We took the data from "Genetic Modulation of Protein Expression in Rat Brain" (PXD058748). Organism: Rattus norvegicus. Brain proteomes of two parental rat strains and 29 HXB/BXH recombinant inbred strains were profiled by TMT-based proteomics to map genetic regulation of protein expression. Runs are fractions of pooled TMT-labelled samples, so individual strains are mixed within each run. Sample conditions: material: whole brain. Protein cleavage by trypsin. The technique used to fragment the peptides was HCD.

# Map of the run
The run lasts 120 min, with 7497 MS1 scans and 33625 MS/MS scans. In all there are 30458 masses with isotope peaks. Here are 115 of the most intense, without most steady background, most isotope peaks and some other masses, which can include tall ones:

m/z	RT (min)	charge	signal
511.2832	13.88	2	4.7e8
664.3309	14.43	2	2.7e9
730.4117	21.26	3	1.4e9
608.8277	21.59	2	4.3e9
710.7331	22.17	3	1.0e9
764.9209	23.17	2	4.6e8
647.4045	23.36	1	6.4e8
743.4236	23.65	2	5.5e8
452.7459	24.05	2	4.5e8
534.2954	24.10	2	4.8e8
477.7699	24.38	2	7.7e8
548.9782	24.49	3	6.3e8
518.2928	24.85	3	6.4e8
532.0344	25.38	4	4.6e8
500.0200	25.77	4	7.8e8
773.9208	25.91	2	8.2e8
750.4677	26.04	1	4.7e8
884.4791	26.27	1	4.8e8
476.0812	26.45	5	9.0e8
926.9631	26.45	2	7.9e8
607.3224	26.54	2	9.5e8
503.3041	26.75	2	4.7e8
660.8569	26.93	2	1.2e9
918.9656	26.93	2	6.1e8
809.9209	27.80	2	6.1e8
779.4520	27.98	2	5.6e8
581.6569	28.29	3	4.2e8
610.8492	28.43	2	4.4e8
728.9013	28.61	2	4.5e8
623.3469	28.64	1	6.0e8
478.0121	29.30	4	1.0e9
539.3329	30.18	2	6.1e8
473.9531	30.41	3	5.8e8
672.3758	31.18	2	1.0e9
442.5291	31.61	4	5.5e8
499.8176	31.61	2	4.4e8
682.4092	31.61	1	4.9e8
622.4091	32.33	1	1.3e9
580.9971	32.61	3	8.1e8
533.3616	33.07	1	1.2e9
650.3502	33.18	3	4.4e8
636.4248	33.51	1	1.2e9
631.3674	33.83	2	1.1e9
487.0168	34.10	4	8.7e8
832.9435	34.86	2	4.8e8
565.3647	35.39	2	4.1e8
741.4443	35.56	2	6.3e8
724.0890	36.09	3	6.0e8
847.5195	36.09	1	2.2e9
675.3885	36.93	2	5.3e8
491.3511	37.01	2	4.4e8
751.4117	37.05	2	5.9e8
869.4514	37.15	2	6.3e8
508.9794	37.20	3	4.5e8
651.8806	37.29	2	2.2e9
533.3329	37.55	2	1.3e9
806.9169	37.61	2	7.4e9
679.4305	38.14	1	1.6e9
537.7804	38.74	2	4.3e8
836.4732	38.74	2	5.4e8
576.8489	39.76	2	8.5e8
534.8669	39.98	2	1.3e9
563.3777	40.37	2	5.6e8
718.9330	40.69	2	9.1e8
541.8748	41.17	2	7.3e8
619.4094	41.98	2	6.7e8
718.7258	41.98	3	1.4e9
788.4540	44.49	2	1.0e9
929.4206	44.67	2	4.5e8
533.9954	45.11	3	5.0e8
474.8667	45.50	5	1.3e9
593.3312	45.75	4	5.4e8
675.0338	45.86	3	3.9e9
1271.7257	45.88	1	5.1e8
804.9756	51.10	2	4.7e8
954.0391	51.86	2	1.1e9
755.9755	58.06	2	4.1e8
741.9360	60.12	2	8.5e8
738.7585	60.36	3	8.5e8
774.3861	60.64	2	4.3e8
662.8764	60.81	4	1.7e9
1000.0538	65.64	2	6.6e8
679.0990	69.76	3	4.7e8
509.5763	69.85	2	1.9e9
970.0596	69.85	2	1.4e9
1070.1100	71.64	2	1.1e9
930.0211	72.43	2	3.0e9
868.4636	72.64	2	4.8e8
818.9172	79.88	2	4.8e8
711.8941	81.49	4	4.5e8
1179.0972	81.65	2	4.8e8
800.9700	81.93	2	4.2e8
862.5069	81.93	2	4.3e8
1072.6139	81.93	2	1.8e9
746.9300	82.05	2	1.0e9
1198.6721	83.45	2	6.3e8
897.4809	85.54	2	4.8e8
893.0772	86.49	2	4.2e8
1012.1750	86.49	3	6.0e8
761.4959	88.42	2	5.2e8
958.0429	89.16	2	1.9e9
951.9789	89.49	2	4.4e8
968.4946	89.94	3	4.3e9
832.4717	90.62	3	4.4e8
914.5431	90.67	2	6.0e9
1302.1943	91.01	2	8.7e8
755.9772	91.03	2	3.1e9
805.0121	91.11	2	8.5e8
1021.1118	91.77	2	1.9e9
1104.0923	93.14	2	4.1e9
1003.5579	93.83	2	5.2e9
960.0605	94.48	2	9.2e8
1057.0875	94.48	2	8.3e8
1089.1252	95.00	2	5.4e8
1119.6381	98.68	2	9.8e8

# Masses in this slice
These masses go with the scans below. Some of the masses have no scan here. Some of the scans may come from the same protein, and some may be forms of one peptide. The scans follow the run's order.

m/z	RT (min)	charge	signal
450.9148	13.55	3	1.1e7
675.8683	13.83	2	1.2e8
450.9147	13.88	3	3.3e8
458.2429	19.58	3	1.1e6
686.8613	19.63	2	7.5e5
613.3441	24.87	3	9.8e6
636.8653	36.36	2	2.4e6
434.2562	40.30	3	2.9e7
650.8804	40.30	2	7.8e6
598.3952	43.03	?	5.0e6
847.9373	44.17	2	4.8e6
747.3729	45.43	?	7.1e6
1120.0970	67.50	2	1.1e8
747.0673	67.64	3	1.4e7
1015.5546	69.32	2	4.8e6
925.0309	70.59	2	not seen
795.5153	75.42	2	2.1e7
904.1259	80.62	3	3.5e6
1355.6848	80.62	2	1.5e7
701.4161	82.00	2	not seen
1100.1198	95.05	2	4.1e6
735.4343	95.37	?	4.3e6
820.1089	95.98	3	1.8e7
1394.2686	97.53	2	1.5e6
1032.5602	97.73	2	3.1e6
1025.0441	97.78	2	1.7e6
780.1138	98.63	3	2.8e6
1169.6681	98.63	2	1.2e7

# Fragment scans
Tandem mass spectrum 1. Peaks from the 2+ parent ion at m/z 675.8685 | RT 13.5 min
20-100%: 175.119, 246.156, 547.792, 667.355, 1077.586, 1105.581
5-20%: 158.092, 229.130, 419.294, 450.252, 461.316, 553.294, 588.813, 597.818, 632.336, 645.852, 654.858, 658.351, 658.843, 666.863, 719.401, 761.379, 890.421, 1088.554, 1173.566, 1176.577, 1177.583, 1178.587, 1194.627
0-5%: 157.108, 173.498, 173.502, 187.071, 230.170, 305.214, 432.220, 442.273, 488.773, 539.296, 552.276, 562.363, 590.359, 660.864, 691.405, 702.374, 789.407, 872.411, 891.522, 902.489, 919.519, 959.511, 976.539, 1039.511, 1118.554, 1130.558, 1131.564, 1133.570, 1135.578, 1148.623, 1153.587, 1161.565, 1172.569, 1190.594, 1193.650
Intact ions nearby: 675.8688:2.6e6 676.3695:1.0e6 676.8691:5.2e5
Matched peaks: y1 +R 175.119, y2 +A 246.156, y4 +GE 432.220, y6 +SL 632.336, y7 +E 761.379, y8 +E 890.421, b1 +[TMTpro]-R 461.316, b2 +E 590.359, b3 +E 719.401, b5 +SL 919.519, b6 +G 976.539, b6++ 488.773, b7 +E 1105.581, b7++ 553.294, b8++ +A 588.813, y1-H2O 157.108, y1-NH3 158.092, y2-NH3 229.130, y8-H2O 872.411, b3-NH3 702.374, b4-NH3 789.407, b5-NH3 902.489, b6-NH3 959.511, b7-NH3 1088.554, a2 562.363, a3 691.405, a5 891.522, a7 1077.586, precursor-H2O++ 666.863, precursor-NH3++ 667.355, int. GE 187.071, tag ion 305.214
ID: [TMTpro]-REESLGEAR (0.99)

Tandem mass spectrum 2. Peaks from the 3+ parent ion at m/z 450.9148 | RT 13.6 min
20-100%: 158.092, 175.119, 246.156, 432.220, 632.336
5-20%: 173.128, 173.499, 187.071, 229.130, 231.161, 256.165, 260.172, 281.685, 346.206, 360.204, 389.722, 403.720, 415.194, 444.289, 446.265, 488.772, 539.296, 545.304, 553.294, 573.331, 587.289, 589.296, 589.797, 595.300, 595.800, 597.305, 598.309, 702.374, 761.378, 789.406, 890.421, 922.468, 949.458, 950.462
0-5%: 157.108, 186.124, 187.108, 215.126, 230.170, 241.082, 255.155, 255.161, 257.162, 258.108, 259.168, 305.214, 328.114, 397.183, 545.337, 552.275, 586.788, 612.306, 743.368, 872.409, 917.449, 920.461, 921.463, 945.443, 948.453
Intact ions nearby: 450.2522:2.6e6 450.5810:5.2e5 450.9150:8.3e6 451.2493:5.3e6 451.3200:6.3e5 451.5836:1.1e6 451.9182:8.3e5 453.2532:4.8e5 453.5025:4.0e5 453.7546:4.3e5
Same neutral mass as scan 1, at another charge and at about the same time. Recurring here: that scan's b6++, b7++, y1, y2, y4, y6, y7 and y8.
Matched peaks: y1 +R 175.119, y2 +A 246.156, y4 +GE 432.220, y5 +L 545.304, y6 +S 632.336, y7 +E 761.378, y8 +E 890.421, b1++ +[TMTpro]-R 231.161, b3++ +EE 360.204, b4++ +S 403.720, b6++ +LG 488.772, b7++ +E 553.294, y1-H2O 157.108, y1-NH3 158.092, y2-NH3 229.130, y4-NH3 415.194, y7-H2O 743.368, y8-H2O 872.409, b2-NH3 573.331, b3-NH3 702.374, b4-NH3 789.406, int. GE 187.071, int. GEA 258.108, tag ion 305.214
ID: [TMTpro]-REESLGEAR (0.99)

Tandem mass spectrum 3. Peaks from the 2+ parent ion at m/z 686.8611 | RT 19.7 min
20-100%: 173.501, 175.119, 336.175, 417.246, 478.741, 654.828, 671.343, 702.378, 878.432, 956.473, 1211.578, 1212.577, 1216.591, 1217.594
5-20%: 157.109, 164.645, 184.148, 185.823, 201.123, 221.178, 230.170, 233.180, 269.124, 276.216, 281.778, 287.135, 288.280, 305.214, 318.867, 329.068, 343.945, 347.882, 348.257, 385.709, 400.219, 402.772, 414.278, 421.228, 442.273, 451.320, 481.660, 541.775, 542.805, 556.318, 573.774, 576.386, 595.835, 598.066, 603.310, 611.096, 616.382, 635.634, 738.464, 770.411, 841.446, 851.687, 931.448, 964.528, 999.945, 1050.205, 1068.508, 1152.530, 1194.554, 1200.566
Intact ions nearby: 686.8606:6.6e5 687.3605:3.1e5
Matched peaks: y1 +R 175.119, y3 +LE 417.246, y5 +AD 603.310, y6 +V 702.378, y8 +ND 931.448, b1 +[TMTpro]-H 442.273, b2 +N 556.318, b3 +D 671.343, b4 +V 770.411, b4++ 385.709, b5 +A 841.446, b5++ 421.228, b6 +D 956.473, b6++ 478.741, y1-H2O 157.109, y2-NH3 287.135, y3-NH3 400.219, a1 414.278, tag ion 305.214
ID: [TMTpro]-HNDVADLER (0.99)

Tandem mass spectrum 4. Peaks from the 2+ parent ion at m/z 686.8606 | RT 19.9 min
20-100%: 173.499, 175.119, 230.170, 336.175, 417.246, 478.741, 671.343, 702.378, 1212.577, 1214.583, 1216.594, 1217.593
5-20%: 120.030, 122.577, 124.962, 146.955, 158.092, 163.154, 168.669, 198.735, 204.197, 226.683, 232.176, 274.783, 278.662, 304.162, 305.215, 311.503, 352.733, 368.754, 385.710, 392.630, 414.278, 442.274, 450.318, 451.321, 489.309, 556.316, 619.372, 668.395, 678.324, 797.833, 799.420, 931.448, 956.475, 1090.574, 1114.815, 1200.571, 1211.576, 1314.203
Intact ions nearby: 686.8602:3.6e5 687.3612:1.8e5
Same precursor as scan 3 and at about the same time. Recurring here: scan 3's b3, b4++, b6, b6++, y1, y3, y6 and y8.
Matched peaks: y1 +R 175.119, y2 +E 304.162, y3 +L 417.246, y6 +VAD 702.378, y8 +ND 931.448, b1 +[TMTpro]-H 442.274, b2 +N 556.316, b3 +D 671.343, b4++ +V 385.710, b6 +AD 956.475, b6++ 478.741, y1-NH3 158.092, a1 414.278, tag ion 305.215
ID: [TMTpro]-HNDVADLER (0.99)

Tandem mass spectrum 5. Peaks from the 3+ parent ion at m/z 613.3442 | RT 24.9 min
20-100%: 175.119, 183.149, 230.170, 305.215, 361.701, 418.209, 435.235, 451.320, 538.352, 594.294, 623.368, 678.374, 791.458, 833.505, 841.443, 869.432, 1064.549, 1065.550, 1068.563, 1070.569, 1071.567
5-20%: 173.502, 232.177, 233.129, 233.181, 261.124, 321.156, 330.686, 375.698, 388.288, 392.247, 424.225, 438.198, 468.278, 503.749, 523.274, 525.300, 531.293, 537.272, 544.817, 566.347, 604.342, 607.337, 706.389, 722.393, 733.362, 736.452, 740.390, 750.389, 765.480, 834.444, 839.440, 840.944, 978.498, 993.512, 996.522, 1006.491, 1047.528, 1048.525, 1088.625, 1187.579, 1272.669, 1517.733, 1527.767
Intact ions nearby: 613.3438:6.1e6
Matched peaks: y1 +K[TMTpro] 451.320, y2 +S 538.352, y4 +NI 765.480, y7 +PPE 1088.625, y7++ 544.817, b3 +[TMTpro]-RC[Carbamidomethyl]E 750.389, b3++ 375.698, b4++ +P 424.225, b6++ +PE 537.272, b7 +N 1187.579, b7++ 594.294, b3-NH3 733.362, a3 722.393, precursor-H2O+++ 607.337, tag ion 305.215
ID: [TMTpro]-RC[Carbamidomethyl]EPPENISK[TMTpro] (0.90)

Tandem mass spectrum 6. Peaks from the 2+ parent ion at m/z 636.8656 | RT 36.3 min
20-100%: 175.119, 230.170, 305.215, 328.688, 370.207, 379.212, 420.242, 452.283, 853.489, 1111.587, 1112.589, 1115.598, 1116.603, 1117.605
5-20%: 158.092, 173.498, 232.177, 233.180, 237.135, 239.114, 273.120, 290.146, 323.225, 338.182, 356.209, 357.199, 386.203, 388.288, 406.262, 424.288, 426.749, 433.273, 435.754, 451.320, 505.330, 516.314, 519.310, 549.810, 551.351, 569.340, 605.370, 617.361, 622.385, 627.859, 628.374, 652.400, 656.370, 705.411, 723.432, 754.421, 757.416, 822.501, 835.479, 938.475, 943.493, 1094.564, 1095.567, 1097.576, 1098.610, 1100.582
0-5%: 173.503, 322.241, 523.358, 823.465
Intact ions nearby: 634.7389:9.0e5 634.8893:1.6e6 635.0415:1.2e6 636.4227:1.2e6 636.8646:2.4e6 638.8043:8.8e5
Matched peaks: y1 +R 175.119, y2 +D 290.146, y4 +LL 516.314, y5 +T 617.361, y6 +H 754.421, y7 +V 853.489, b1 +[TMTpro]-D 420.242, b2 +V 519.310, b3 +H 656.370, b4 +T 757.416, b4++ 379.212, b5++ +L 435.754, b7 +LD 1098.610, b7++ 549.810, y1-NH3 158.092, y2-NH3 273.120, y3-NH3 386.203, y7-H2O 835.479, b4-H2O++ 370.207, b5-H2O++ 426.749, a3 628.374, precursor-H2O++ 627.859, int. VH 237.135, int. HT 239.114, int. VHT 338.182, tag ion 305.215
ID: [TMTpro]-DVHTLLDR (0.99)

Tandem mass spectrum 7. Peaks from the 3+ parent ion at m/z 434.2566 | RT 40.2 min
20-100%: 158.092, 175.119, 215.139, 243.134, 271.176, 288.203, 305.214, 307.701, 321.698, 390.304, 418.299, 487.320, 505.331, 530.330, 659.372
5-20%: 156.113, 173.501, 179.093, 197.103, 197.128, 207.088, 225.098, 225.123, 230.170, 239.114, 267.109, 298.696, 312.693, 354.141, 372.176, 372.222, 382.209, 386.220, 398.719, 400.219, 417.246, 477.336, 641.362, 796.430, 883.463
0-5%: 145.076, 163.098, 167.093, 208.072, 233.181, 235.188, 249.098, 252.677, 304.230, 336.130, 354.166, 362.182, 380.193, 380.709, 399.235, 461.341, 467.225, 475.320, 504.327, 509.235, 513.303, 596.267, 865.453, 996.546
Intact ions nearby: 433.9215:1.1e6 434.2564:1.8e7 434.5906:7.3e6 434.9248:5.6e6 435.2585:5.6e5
Matched peaks: y1 +R 175.119, y2 +L 288.203, y3 +E 417.246, y4 +L 530.330, y5 +E 659.372, y6 +H 796.430, y6++ 398.719, y7 +S 883.463, b1 +[TMTpro]-L 418.299, b2 +S 505.331, b3++ +H 321.698, b4++ +E 386.220, y1-NH3 158.092, y2-NH3 271.176, y3-H2O 399.235, y3-NH3 400.219, y4-NH3 513.303, y5-H2O 641.362, y7-H2O 865.453, b2-H2O 487.320, b3-H2O++ 312.693, a1 390.304, a2 477.336, int. SH-CO 197.103, int. SH-H2O 207.088, int. EL-CO 215.139, int. SH 225.098, int. EL-H2O 225.123, int. HE-CO 239.114, int. EL 243.134, int. HE-H2O 249.098, int. HE 267.109, int. SHE-H2O 336.130, int. SHE 354.141, int. ELE-H2O 354.166, int. HEL-H2O 362.182, int. ELE 372.176, int. HEL 380.193, int. SHEL 467.225, int. HELE 509.235, tag ion 305.214
ID: [TMTpro]-LSHELELR (0.99)

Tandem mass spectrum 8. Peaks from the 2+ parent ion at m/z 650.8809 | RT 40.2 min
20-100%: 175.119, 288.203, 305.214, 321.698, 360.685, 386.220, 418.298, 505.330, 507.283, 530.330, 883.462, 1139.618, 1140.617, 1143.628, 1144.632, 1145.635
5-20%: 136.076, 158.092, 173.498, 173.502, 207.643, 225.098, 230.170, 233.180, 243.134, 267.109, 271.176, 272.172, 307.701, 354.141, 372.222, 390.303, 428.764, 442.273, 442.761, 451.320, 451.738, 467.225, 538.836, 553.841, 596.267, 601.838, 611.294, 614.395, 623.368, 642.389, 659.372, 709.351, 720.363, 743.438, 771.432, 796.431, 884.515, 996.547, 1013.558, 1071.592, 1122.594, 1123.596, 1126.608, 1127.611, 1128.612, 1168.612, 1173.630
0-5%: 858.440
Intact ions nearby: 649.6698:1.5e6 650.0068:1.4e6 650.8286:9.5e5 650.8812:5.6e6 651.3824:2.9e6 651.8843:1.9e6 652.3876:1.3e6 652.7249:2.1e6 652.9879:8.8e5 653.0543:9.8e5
The same neutral mass as scan 7, in a different charge state and at about the same time. The peaks in common include that scan's b2, b4++, y1, y2, y4, y5, y6 and y7.
Matched peaks: y1 +R 175.119, y2 +L 288.203, y4 +LE 530.330, y5 +E 659.372, y6 +H 796.431, y7 +S 883.462, b1 +[TMTpro]-L 418.298, b2 +S 505.330, b3 +H 642.389, b4 +E 771.432, b4++ 386.220, b5 +L 884.515, b5++ 442.761, b6 +E 1013.558, b6++ 507.283, y1-NH3 158.092, y2-NH3 271.176, a1 390.303, a3 614.395, a4 743.438, int. SH 225.098, int. EL 243.134, int. HE 267.109, int. SHE 354.141, int. SHEL 467.225, tag ion 305.214
ID: [TMTpro]-LSHELELR (0.99)

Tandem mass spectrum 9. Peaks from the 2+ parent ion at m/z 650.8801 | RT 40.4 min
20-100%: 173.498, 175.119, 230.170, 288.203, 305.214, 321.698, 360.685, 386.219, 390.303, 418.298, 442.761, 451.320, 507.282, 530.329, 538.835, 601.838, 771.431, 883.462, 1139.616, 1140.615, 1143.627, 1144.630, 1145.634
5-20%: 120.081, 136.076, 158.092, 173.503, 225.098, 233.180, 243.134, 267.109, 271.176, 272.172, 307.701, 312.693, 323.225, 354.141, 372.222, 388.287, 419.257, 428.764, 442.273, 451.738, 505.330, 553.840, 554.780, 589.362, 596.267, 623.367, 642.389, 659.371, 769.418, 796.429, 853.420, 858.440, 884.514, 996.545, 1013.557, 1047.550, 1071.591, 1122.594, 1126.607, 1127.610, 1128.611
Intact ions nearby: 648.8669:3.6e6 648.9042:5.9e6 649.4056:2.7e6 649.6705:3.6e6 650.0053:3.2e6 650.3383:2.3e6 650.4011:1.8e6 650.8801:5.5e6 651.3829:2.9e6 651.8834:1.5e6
Same precursor as scan 8 and at about the same time. Shared peaks include that scan's b6, b6++, y1, y2, y4, y5, y6 and y7.
Matched peaks: y1 +R 175.119, y2 +L 288.203, y4 +LE 530.329, y5 +E 659.371, y6 +H 796.429, y7 +S 883.462, b1 +[TMTpro]-L 418.298, b2 +S 505.330, b3 +H 642.389, b4 +E 771.431, b4++ 386.219, b5 +L 884.514, b5++ 442.761, b6 +E 1013.557, b6++ 507.282, y1-NH3 158.092, y2-NH3 271.176, a1 390.303, int. SHE 354.141, tag ion 305.214
ID: [TMTpro]-LSHELELR (0.99)

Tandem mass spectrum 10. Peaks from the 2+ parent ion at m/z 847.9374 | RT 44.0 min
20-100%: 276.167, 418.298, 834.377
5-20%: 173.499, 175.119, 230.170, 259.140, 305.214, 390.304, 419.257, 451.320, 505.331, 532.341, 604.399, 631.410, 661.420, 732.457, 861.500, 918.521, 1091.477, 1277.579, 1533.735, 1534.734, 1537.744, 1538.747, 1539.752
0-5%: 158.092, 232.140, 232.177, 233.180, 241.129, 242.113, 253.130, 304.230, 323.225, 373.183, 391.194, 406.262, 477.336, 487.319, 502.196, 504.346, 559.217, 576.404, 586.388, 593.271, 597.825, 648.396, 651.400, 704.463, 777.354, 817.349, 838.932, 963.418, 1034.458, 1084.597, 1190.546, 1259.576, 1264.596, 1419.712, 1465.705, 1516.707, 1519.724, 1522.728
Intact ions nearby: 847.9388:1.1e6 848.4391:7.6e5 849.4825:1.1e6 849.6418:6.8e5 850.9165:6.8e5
Matched peaks: y1 +R 175.119, y2 +T 276.167, y3 +D 391.194, y5 +MA 593.271, y7 +PS 777.354, y8 +G 834.377, y9 +E 963.418, y10 +A 1034.458, y11 +G 1091.477, y12 +V 1190.546, y13 +S 1277.579, b1 +[TMTpro]-I 418.298, b2 +S 505.331, b3 +V 604.399, b4 +G 661.420, b5 +A 732.457, b6 +E 861.500, b7 +G 918.521, b12 1419.712, y1-NH3 158.092, y2-NH3 259.140, y3-H2O 373.183, y8-NH3 817.349, y13-H2O 1259.576, b2-H2O 487.319, b3-H2O 586.388, b9-H2O 1084.597, a1 390.304, a2 477.336, a3 576.404, a5 704.463, precursor-H2O++ 838.932, int. GPS 242.113, int. PSMAD 502.196, tag ion 305.214
ID: [TMTpro]-ISVGAEGPSMADTR (0.99)

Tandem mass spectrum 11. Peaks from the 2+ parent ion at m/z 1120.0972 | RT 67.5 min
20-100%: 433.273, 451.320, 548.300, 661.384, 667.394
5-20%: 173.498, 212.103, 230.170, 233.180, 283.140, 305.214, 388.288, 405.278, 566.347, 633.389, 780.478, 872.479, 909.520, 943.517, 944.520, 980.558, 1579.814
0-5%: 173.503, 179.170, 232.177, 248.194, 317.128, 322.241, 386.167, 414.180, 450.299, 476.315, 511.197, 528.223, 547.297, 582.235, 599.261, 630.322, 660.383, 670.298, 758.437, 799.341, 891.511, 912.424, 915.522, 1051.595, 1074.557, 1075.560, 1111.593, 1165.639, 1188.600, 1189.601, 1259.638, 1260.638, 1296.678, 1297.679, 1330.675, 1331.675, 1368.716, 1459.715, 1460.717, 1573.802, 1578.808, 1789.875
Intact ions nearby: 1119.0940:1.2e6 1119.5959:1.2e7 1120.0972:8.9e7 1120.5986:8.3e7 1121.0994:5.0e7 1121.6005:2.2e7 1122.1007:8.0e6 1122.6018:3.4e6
Matched peaks: y1 +K[TMTpro] 451.320, y2 +D 566.347, y3 +T 667.394, y4 +I 780.478, y5 +E 909.520, y6 +A 980.558, y7 +A 1051.595, y8 +N 1165.639, y9 +M 1296.678, y12 +PNA 1578.808, b1 +[TMTpro]-Q 433.273, b2 +D 548.300, b3 +L 661.384, b4 +P 758.437, b5 +N 872.479, b6 +A 943.517, b7 +M 1074.557, b8 +N 1188.600, b9 +A 1259.638, b10 +A 1330.675, b11 +E 1459.715, y5-H2O 891.511, a1 405.278, a3 633.389, a6 915.522, precursor-NH3++ 1111.593, int. PN 212.103, int. PNA 283.140, int. NAM 317.128, int. NAAE 386.167, int. PNAM 414.180, int. PNAMN 528.223, int. PNAMNA 599.261, tag ion 305.214, b6 13C 944.520, b7 13C 1075.560, b8 13C 1189.601, y9 13C 1297.679, b10 13C 1331.675, b11 13C 1460.717
ID: [TMTpro]-QDLPNAMNAAEITDK[TMTpro] (0.99)

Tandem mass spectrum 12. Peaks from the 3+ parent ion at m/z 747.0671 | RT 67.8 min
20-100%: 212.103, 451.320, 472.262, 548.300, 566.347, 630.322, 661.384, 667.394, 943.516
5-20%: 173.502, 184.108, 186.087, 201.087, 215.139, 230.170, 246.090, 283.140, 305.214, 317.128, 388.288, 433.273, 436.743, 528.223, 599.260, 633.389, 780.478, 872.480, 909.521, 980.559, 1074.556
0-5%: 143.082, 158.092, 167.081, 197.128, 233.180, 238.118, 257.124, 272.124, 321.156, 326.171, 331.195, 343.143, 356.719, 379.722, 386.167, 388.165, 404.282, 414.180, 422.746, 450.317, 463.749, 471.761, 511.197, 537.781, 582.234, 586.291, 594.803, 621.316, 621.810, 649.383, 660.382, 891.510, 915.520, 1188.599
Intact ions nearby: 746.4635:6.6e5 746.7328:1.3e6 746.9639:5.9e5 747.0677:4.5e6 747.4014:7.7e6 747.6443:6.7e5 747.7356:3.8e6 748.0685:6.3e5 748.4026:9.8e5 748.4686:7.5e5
The same neutral mass as scan 11, in a different charge state and at about the same time. Recurring here: that scan's b7, b8, y1, y2, y3, y4, y5 and y6.
Matched peaks: y1 +K[TMTpro] 451.320, y2 +D 566.347, y3 +T 667.394, y4 +I 780.478, y5 +E 909.521, y6 +A 980.559, b1 +[TMTpro]-Q 433.273, b2 +D 548.300, b3 +L 661.384, b5 +PN 872.480, b6 +A 943.516, b7 +M 1074.556, b8 +N 1188.599, y3-H2O 649.383, y5-H2O 891.510, a3 633.389, a6 915.520, int. AA 143.082, int. NA-CO 158.092, int. PN-CO 184.108, int. NA 186.087, int. IT-H2O 197.128, int. AE 201.087, int. PN 212.103, int. IT 215.139, int. MN 246.090, int. NAA 257.124, int. AAE 272.124, int. PNA 283.140, int. NAM 317.128, int. DLP 326.171, int. NAAE 386.167, int. AMNA 388.165, int. PNAM 414.180, int. PNAMN 528.223, int. PNAMNA 599.260, tag ion 305.214
ID: [TMTpro]-QDLPNAMNAAEITDK[TMTpro] (0.99)

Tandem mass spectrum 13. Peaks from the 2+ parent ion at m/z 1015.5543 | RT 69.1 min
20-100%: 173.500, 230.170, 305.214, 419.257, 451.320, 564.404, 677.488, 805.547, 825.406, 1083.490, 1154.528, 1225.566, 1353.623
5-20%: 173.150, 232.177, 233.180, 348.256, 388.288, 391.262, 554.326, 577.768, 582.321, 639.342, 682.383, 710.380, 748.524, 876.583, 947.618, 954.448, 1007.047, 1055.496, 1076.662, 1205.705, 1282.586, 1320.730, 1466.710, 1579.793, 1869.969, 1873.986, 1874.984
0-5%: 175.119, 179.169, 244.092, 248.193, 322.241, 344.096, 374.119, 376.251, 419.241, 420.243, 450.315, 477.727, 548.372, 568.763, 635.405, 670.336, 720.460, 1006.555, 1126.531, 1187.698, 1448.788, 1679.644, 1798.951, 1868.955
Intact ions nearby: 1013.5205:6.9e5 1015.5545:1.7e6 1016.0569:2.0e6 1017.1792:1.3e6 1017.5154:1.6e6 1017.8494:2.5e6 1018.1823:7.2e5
Matched peaks: y1 +K[TMTpro] 451.320, y2 +L 564.404, y3 +L 677.488, y4 +A 748.524, y5 +G 805.547, y6 +A 876.583, y7 +A 947.618, y8 +E 1076.662, y9 +E 1205.705, y10 +D 1320.730, y12 +GA 1448.788, b1 +[TMTpro]-N 419.257, b2 +Y 582.321, b3 +G 639.342, b4 +A 710.380, b5 +D 825.406, b6 +E 954.448, b7 +E 1083.490, b8 +A 1154.528, b9 +A 1225.566, b10 +G 1282.586, b11 +A 1353.623, b12 +L 1466.710, b13 +L 1579.793, y9-H2O 1187.698, a1 391.262, a2 554.326, a4 682.383, a7 1055.496, a8 1126.531, precursor-H2O++ 1006.555, precursor-NH3++ 1007.047, int. GAD 244.092, int. DEE 374.119, tag ion 305.214
ID: [TMTpro]-NYGADEEAAGALLK[TMTpro] (0.99)

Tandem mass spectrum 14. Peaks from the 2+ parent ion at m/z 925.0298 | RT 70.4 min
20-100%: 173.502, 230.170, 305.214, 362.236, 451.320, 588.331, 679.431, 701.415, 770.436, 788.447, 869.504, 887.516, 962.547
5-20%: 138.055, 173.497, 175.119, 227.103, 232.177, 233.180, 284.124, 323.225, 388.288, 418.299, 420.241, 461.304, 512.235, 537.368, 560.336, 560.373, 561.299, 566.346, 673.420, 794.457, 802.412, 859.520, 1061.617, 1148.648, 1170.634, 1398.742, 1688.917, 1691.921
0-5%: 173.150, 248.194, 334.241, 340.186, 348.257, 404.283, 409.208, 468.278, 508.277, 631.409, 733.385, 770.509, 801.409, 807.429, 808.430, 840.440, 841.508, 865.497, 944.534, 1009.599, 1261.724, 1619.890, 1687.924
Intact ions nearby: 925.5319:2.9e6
Matched peaks: y1 +K[TMTpro] 451.320, y2 +D 566.346, y3 +L 679.431, y4 +D 794.457, y5 +A 865.497, y6 +P 962.547, y7 +V 1061.617, y8 +S 1148.648, y9 +I 1261.724, b1 +[TMTpro]-G 362.236, b3 +PE 588.331, b4 +I 701.415, b5 +S 788.447, b6 +V 887.516, b9 +PAD 1170.634, b11 +LD 1398.742, y6-H2O 944.534, b5-H2O 770.436, b6-H2O 869.504, a1 334.241, a3 560.336, a4 673.420, a6 859.520, int. PE 227.103, int. PAD 284.124, int. PEI 340.186, int. PADLD 512.235, tag ion 305.214
ID: [TMTpro]-GPEISVPADLDK[TMTpro] (0.99)

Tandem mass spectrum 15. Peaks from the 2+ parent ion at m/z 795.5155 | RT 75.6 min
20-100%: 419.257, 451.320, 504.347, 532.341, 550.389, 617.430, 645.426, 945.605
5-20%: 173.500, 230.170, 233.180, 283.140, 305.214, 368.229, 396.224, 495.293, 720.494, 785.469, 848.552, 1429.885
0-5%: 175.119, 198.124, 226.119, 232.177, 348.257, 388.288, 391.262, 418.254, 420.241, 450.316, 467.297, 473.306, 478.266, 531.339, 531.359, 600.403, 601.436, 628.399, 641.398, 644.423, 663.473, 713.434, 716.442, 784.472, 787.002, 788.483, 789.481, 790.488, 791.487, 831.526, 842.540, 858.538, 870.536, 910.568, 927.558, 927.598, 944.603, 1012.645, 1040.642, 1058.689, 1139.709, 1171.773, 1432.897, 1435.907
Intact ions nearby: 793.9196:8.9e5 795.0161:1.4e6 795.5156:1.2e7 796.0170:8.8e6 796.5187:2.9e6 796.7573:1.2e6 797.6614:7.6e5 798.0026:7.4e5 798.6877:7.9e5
Matched peaks: y1 +K[TMTpro] 451.320, y2 +V 550.389, y3 +I 663.473, y4 +G 720.494, y5 +Q 848.552, y6 +P 945.605, y6++ 473.306, y7 +I 1058.689, y8 +L 1171.773, b1 +[TMTpro]-N 419.257, b2 +L 532.341, b3 +I 645.426, b5 +PQ 870.536, b6 +G 927.558, b7 +I 1040.642, b8 +V 1139.709, y5-NH3 831.526, b3-NH3 628.399, a1 391.262, a2 504.347, a3 617.430, a5 842.540, a7 1012.645, precursor-NH3++ 787.002, int. PQ-CO 198.124, int. PQ 226.119, int. PQG 283.140, int. IPQG 396.224, int. PQGIV 495.293, tag ion 305.214
ID: [TMTpro]-NLIPQGIVK[TMTpro] (0.99)

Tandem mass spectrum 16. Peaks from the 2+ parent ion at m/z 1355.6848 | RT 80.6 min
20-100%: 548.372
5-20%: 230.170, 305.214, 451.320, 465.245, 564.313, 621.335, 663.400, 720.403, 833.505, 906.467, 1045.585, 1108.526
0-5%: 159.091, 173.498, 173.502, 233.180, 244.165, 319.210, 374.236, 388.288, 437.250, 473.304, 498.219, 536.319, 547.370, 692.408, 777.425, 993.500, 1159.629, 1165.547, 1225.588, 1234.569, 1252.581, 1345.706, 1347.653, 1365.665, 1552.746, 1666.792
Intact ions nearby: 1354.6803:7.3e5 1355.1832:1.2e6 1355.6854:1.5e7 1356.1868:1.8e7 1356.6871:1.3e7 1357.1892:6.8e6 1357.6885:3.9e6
Matched peaks: y1 +K[TMTpro] 451.320, y2 +P 548.372, y3 +D 663.400, y5 +GI 833.505, y7 +PD 1045.585, y8 +N 1159.629, y9 +W 1345.706, b1 +[TMTpro]-C[Carbamidomethyl] 465.245, b2 +V 564.313, b3 +G 621.335, b4 +V 720.403, b5 +G 777.425, b6 +E 906.467, b7 +S 993.500, b8 +D 1108.526, b9 +G 1165.547, b10 +S 1252.581, b11 +I 1365.665, b10-H2O 1234.569, b11-H2O 1347.653, a1 437.250, a2 536.319, a4 692.408, int. PDGID 498.219, immonium W 159.091, tag ion 305.214
ID: [TMTpro]-C[Carbamidomethyl]VGVGESDGSIWNPDGIDPK[TMTpro] (0.99)

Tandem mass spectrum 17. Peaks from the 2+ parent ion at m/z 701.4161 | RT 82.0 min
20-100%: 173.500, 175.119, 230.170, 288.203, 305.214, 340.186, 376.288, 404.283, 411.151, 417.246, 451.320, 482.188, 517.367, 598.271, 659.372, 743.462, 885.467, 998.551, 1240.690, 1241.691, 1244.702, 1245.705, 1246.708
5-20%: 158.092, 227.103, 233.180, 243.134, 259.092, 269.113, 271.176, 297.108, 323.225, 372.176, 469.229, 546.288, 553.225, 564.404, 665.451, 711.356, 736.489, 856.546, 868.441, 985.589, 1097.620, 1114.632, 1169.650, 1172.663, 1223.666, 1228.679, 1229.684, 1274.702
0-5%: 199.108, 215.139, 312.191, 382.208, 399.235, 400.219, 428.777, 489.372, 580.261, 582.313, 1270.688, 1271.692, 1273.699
Matched peaks: y1 +R 175.119, y2 +I 288.203, y3 +E 417.246, y4 +E 546.288, y5 +L 659.372, y7 +PE 885.467, y8 +L 998.551, b1 +[TMTpro]-V 404.283, b2 +L 517.367, b4 +PE 743.462, b5 +L 856.546, b6 +E 985.589, b7 +E 1114.632, y1-NH3 158.092, y2-NH3 271.176, y3-H2O 399.235, y3-NH3 400.219, y7-NH3 868.441, a1 376.288, a2 489.372, int. PE-CO 199.108, int. EL-CO 215.139, int. PE 227.103, int. EL 243.134, int. EE 259.092, int. LPE 340.186, int. ELE 372.176, int. PELE 469.229, int. PELEE 598.271, int. PELEEI 711.356, tag ion 305.214
ID: [TMTpro]-VLPELEEIR (0.99)

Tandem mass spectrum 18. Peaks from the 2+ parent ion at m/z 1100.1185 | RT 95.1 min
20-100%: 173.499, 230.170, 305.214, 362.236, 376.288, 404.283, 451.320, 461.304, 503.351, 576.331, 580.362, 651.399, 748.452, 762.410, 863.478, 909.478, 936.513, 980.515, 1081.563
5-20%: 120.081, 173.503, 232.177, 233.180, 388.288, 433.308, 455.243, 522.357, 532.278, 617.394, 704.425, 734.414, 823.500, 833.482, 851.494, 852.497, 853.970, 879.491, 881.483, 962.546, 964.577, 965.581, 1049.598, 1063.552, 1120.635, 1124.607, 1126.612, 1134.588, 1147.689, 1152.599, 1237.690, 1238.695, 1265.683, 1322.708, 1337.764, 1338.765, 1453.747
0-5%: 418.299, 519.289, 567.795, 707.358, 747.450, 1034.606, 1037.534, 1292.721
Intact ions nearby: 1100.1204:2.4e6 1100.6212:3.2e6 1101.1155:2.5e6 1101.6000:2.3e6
Matched peaks: y1 +K[TMTpro] 451.320, y2 +A 522.357, y3 +E 651.399, y5 +PD 863.478, y6 +V 962.546, b1 +[TMTpro]-V 404.283, b2 +V 503.351, b3 +N 617.394, b4 +S 704.425, b5 +F 851.494, b6 +L 964.577, b7 +C[Carbamidomethyl] 1124.607, b8 +L 1237.690, y1-H2O 433.308, b5-H2O 833.482, a1 376.288, a5 823.500, immonium F 120.081, tag ion 305.214, b8 13C 1238.695
ID: [TMTpro]-VVNSFLC[Carbamidomethyl]LVPDEAK[TMTpro] (0.99)

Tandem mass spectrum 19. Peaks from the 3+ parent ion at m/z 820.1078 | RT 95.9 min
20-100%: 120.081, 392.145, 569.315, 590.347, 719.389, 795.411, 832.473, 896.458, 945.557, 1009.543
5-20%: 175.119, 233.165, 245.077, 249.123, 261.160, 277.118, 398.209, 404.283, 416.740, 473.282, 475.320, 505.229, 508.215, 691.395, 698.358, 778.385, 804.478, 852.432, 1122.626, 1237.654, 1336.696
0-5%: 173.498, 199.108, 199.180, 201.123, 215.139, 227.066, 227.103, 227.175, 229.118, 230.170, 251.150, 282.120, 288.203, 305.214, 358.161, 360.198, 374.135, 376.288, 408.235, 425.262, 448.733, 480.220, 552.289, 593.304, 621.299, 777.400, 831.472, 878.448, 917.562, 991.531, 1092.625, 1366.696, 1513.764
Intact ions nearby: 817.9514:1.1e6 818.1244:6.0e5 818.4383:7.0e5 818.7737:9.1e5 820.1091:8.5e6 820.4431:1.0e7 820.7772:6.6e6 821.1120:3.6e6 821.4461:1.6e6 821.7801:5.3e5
Matched peaks: y1 +R 175.119, y2 +I 288.203, y3 +H 425.262, y5 +GS 569.315, y6 +E 698.358, y7 +P 795.411, y7++ 398.209, y8 +T 896.458, y8++ 448.733, y9 +L 1009.543, y10 +L 1122.626, y11 +D 1237.654, y12 +E 1366.696, y13 +F 1513.764, b1 +[TMTpro]-V 404.283, b2 +A 475.320, b3 +D 590.347, b4 +E 719.389, b5 +L 832.473, b6 +L 945.557, b7 +F 1092.625, b9 +ED 1336.696, y3-NH3 408.235, y5-NH3 552.289, y7-H2O 777.400, y7-NH3 778.385, y8-H2O 878.448, y9-H2O 991.531, a1 376.288, a4 691.395, a5 804.478, a6 917.562, int. TP 199.108, int. LL-CO 199.180, int. DL-CO 201.123, int. LT 215.139, int. DE-H2O 227.066, int. PE 227.103, int. LL 227.175, int. DL 229.118, int. LF-CO 233.165, int. DE 245.077, int. FE-CO 249.123, int. HI 251.150, int. LF 261.160, int. FE 277.118, int. GSH 282.120, int. DEL 358.161, int. FED-H2O 374.135, int. FED 392.145, int. LFED 505.229, int. PEGSH 508.215, int. PEGSHI 621.299, immonium F 120.081, tag ion 305.214
ID: [TMTpro]-VADELLFEDLLTPEGSHIR (0.99)

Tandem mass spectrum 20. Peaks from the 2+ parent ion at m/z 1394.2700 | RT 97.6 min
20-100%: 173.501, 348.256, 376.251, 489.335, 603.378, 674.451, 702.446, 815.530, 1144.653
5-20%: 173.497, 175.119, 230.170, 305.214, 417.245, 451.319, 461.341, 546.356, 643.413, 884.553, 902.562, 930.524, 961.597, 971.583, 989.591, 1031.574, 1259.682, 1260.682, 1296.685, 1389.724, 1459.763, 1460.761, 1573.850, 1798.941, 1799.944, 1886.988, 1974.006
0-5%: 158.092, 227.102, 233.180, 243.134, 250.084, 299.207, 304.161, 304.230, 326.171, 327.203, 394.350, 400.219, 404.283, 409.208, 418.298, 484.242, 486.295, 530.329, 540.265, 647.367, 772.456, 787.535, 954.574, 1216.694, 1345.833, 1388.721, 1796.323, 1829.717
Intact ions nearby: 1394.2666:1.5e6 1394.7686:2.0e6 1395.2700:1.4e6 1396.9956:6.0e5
Matched peaks: y1 +R 175.119, y2 +E 304.161, y3 +L 417.245, y4 +L 530.329, y5 +I 643.413, y6 +E 772.456, y8 +GT 930.524, y9 +T 1031.574, y10 +L 1144.653, y11 +D 1259.682, y12 +E 1388.721, y13 +A 1459.763, y16 +PEL 1798.941, b1 +[TMTpro]-A 376.251, b2 +I 489.335, b3 +G 546.356, b4 +G 603.378, b5 +V 702.446, b6 +I 815.530, b7 +S 902.562, b8 +S 989.591, y1-NH3 158.092, y3-NH3 400.219, b7-H2O 884.553, b8-H2O 971.583, a1 348.256, a2 461.341, a5 674.451, a6 787.535, a8 961.597, int. PE 227.102, int. EL 243.134, int. IGGV 327.203, int. PELAE 540.265, tag ion 305.214, y11 13C 1260.682, y12 13C 1389.724, y13 13C 1460.761, y16 13C 1799.944
ID: [TMTpro]-AIGGVISSPELAEDLTGTEILLER (0.99)

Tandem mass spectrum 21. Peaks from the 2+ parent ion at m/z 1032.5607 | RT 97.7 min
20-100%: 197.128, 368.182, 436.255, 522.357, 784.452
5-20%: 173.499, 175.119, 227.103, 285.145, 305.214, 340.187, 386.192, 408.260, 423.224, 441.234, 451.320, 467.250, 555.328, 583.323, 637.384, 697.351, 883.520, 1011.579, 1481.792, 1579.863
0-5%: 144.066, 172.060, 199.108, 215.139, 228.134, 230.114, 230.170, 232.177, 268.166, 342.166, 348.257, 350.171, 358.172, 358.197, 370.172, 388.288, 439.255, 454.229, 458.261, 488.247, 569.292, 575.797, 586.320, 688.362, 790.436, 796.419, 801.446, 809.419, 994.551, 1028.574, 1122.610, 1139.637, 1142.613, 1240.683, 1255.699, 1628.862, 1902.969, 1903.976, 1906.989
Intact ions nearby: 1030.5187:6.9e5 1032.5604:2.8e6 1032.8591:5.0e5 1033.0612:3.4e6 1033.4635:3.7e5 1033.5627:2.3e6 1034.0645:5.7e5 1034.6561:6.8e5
Matched peaks: y1 +R 175.119, y4 +TPD 488.247, y6 +SI 688.362, y7 +L 801.446, y9 +NL 1028.574, y10 +N 1142.613, y11 +L 1255.699, y13 +PE 1481.792, y14 +F 1628.862, b1 +[TMTpro]-M 436.255, b2 +F 583.323, b4 +PE 809.419, y3-NH3 370.172, a1 408.260, a2 555.328, tag ion 305.214
ID: [TMTpro]-MFPELNNLLSITPDR (0.99)

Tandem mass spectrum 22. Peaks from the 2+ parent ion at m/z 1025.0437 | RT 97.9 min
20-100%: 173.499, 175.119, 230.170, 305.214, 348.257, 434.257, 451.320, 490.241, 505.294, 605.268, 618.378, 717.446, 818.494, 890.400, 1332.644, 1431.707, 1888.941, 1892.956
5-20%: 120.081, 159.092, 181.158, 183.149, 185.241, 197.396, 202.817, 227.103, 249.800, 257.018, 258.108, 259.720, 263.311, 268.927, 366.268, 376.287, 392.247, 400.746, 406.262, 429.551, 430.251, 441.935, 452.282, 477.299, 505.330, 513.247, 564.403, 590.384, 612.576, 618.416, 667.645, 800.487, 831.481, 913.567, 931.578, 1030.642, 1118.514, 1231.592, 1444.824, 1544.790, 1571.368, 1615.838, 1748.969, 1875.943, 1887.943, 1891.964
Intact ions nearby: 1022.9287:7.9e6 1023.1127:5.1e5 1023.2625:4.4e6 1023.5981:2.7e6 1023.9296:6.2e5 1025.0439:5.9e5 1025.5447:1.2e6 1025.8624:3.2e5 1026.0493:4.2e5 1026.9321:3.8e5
Matched peaks: y1 +R 175.119, y3 +WE 490.241, y4 +D 605.268, y7 +LGD 890.400, y9 +VE 1118.514, y10 +L 1231.592, y11 +T 1332.644, y12 +V 1431.707, y13 +I 1544.790, y14 +A 1615.838, b1 +[TMTpro]-E 434.257, b2 +A 505.294, b3 +I 618.378, b4 +V 717.446, b5 +T 818.494, b6 +L 931.578, b7 +V 1030.642, b11 1444.824, b5-H2O 800.487, b6-H2O 913.567, a1 406.262, a2 477.299, a3 590.384, immonium W 159.092, tag ion 305.214
ID: [TMTpro]-EAIVTLVELGDDWER (0.99)

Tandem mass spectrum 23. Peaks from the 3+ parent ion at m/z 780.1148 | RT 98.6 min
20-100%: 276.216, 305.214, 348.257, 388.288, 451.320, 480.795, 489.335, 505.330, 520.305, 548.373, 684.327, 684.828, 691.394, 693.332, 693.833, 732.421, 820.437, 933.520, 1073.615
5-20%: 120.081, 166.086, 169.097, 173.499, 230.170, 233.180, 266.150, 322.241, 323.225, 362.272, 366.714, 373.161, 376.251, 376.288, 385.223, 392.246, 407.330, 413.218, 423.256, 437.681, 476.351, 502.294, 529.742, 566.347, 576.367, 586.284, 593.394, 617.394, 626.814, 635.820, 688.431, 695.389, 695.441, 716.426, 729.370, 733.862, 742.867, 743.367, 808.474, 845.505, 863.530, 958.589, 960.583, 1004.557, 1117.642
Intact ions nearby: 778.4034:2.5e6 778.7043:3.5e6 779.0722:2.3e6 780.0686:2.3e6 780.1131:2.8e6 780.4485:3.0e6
Matched peaks: y1 +K[TMTpro] 451.320, y2 +P 548.373, y3 +F 695.441, y5 +PA 863.530, y6 +P 960.583, y6++ 480.795, b1 +[TMTpro]-A 376.251, b2 +L 489.335, b3 +Q 617.394, b4 +D 732.421, b5 +I 845.505, b6 +L 958.589, b7 +D 1073.615, a1 348.257, int. PPA 266.150, int. PPAF 413.218, immonium F 120.081, tag ion 305.214
ID: [TMTpro]-ALQDILDFTGPPAFPK[TMTpro] (0.99)

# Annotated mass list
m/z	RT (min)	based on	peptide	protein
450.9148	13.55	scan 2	[TMTpro]-REESLGEAR	Sptbn2
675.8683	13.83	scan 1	[TMTpro]-REESLGEAR	Sptbn2
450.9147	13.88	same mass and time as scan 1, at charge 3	[TMTpro]-REESLGEAR	Sptbn2
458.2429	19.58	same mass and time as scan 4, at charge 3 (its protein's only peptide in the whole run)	[TMTpro]-HNDVADLER	Sptlc1 (rests on one peptide)
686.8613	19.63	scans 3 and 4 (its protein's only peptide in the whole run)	[TMTpro]-HNDVADLER	Sptlc1 (rests on one peptide)
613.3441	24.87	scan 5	[TMTpro]-RC[Carbamidomethyl]EPPENISK[TMTpro]	Map7d2
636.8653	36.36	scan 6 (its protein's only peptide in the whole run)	[TMTpro]-DVHTLLDR	Exosc4 (rests on one peptide)
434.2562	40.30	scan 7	[TMTpro]-LSHELELR	Sptbn2
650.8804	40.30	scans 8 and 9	[TMTpro]-LSHELELR	Sptbn2
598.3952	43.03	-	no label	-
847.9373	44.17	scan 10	[TMTpro]-ISVGAEGPSMADTR	Oplah
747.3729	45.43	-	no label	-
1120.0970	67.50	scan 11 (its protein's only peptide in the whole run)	[TMTpro]-QDLPNAMNAAEITDK[TMTpro]	Arf1 (or a close relative) (rests on one peptide)
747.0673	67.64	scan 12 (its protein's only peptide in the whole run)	[TMTpro]-QDLPNAMNAAEITDK[TMTpro]	Arf1 (or a close relative) (rests on one peptide)
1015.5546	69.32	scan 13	[TMTpro]-NYGADEEAAGALLK[TMTpro]	Spta1
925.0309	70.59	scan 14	[TMTpro]-GPEISVPADLDK[TMTpro]	Utrn
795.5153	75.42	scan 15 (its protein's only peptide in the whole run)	[TMTpro]-NLIPQGIVK[TMTpro]	Tusc2 (rests on one peptide)
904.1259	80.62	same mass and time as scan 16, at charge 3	[TMTpro]-C[Carbamidomethyl]VGVGESDGSIWNPDGIDPK[TMTpro]	Glud1
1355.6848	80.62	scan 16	[TMTpro]-C[Carbamidomethyl]VGVGESDGSIWNPDGIDPK[TMTpro]	Glud1
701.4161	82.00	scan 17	[TMTpro]-VLPELEEIR	Spta1
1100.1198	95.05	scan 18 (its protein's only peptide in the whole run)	[TMTpro]-VVNSFLC[Carbamidomethyl]LVPDEAK[TMTpro]	Fhip2a (rests on one peptide)
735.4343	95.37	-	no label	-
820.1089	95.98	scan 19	[TMTpro]-VADELLFEDLLTPEGSHIR	Spta1
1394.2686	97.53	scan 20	[TMTpro]-AIGGVISSPELAEDLTGTEILLER	Spta1
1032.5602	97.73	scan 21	[TMTpro]-MFPELNNLLSITPDR	Elp6
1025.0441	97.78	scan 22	[TMTpro]-EAIVTLVELGDDWER	Spta1
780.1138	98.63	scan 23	[TMTpro]-ALQDILDFTGPPAFPK[TMTpro]	Map7d2
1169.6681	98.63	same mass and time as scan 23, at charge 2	[TMTpro]-ALQDILDFTGPPAFPK[TMTpro]	Map7d2

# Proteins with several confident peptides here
- Scans 1, 2, 7, 8 and 9: 2 peptides of Spectrin beta chain, non-erythrocytic 2 (Sptbn2, Q9QWN8). These scans cover residues 1057-1065 and 1573-1580 of its 2388 residues.
- Scans 5 and 23: 2 peptides of MAP7 domain-containing protein 2 (Map7d2, D4A4L4). These scans cover residues 303-312 and 716-731 of its 763 residues.
- Scans 13, 17, 19, 20 and 22: 5 peptides of Spectrin alpha chain, erythrocytic 1 (Spta1, D4A678). These scans cover residues 105-113, 176-190, 924-937, 1138-1156 and 1305-1328 of its 2415 residues.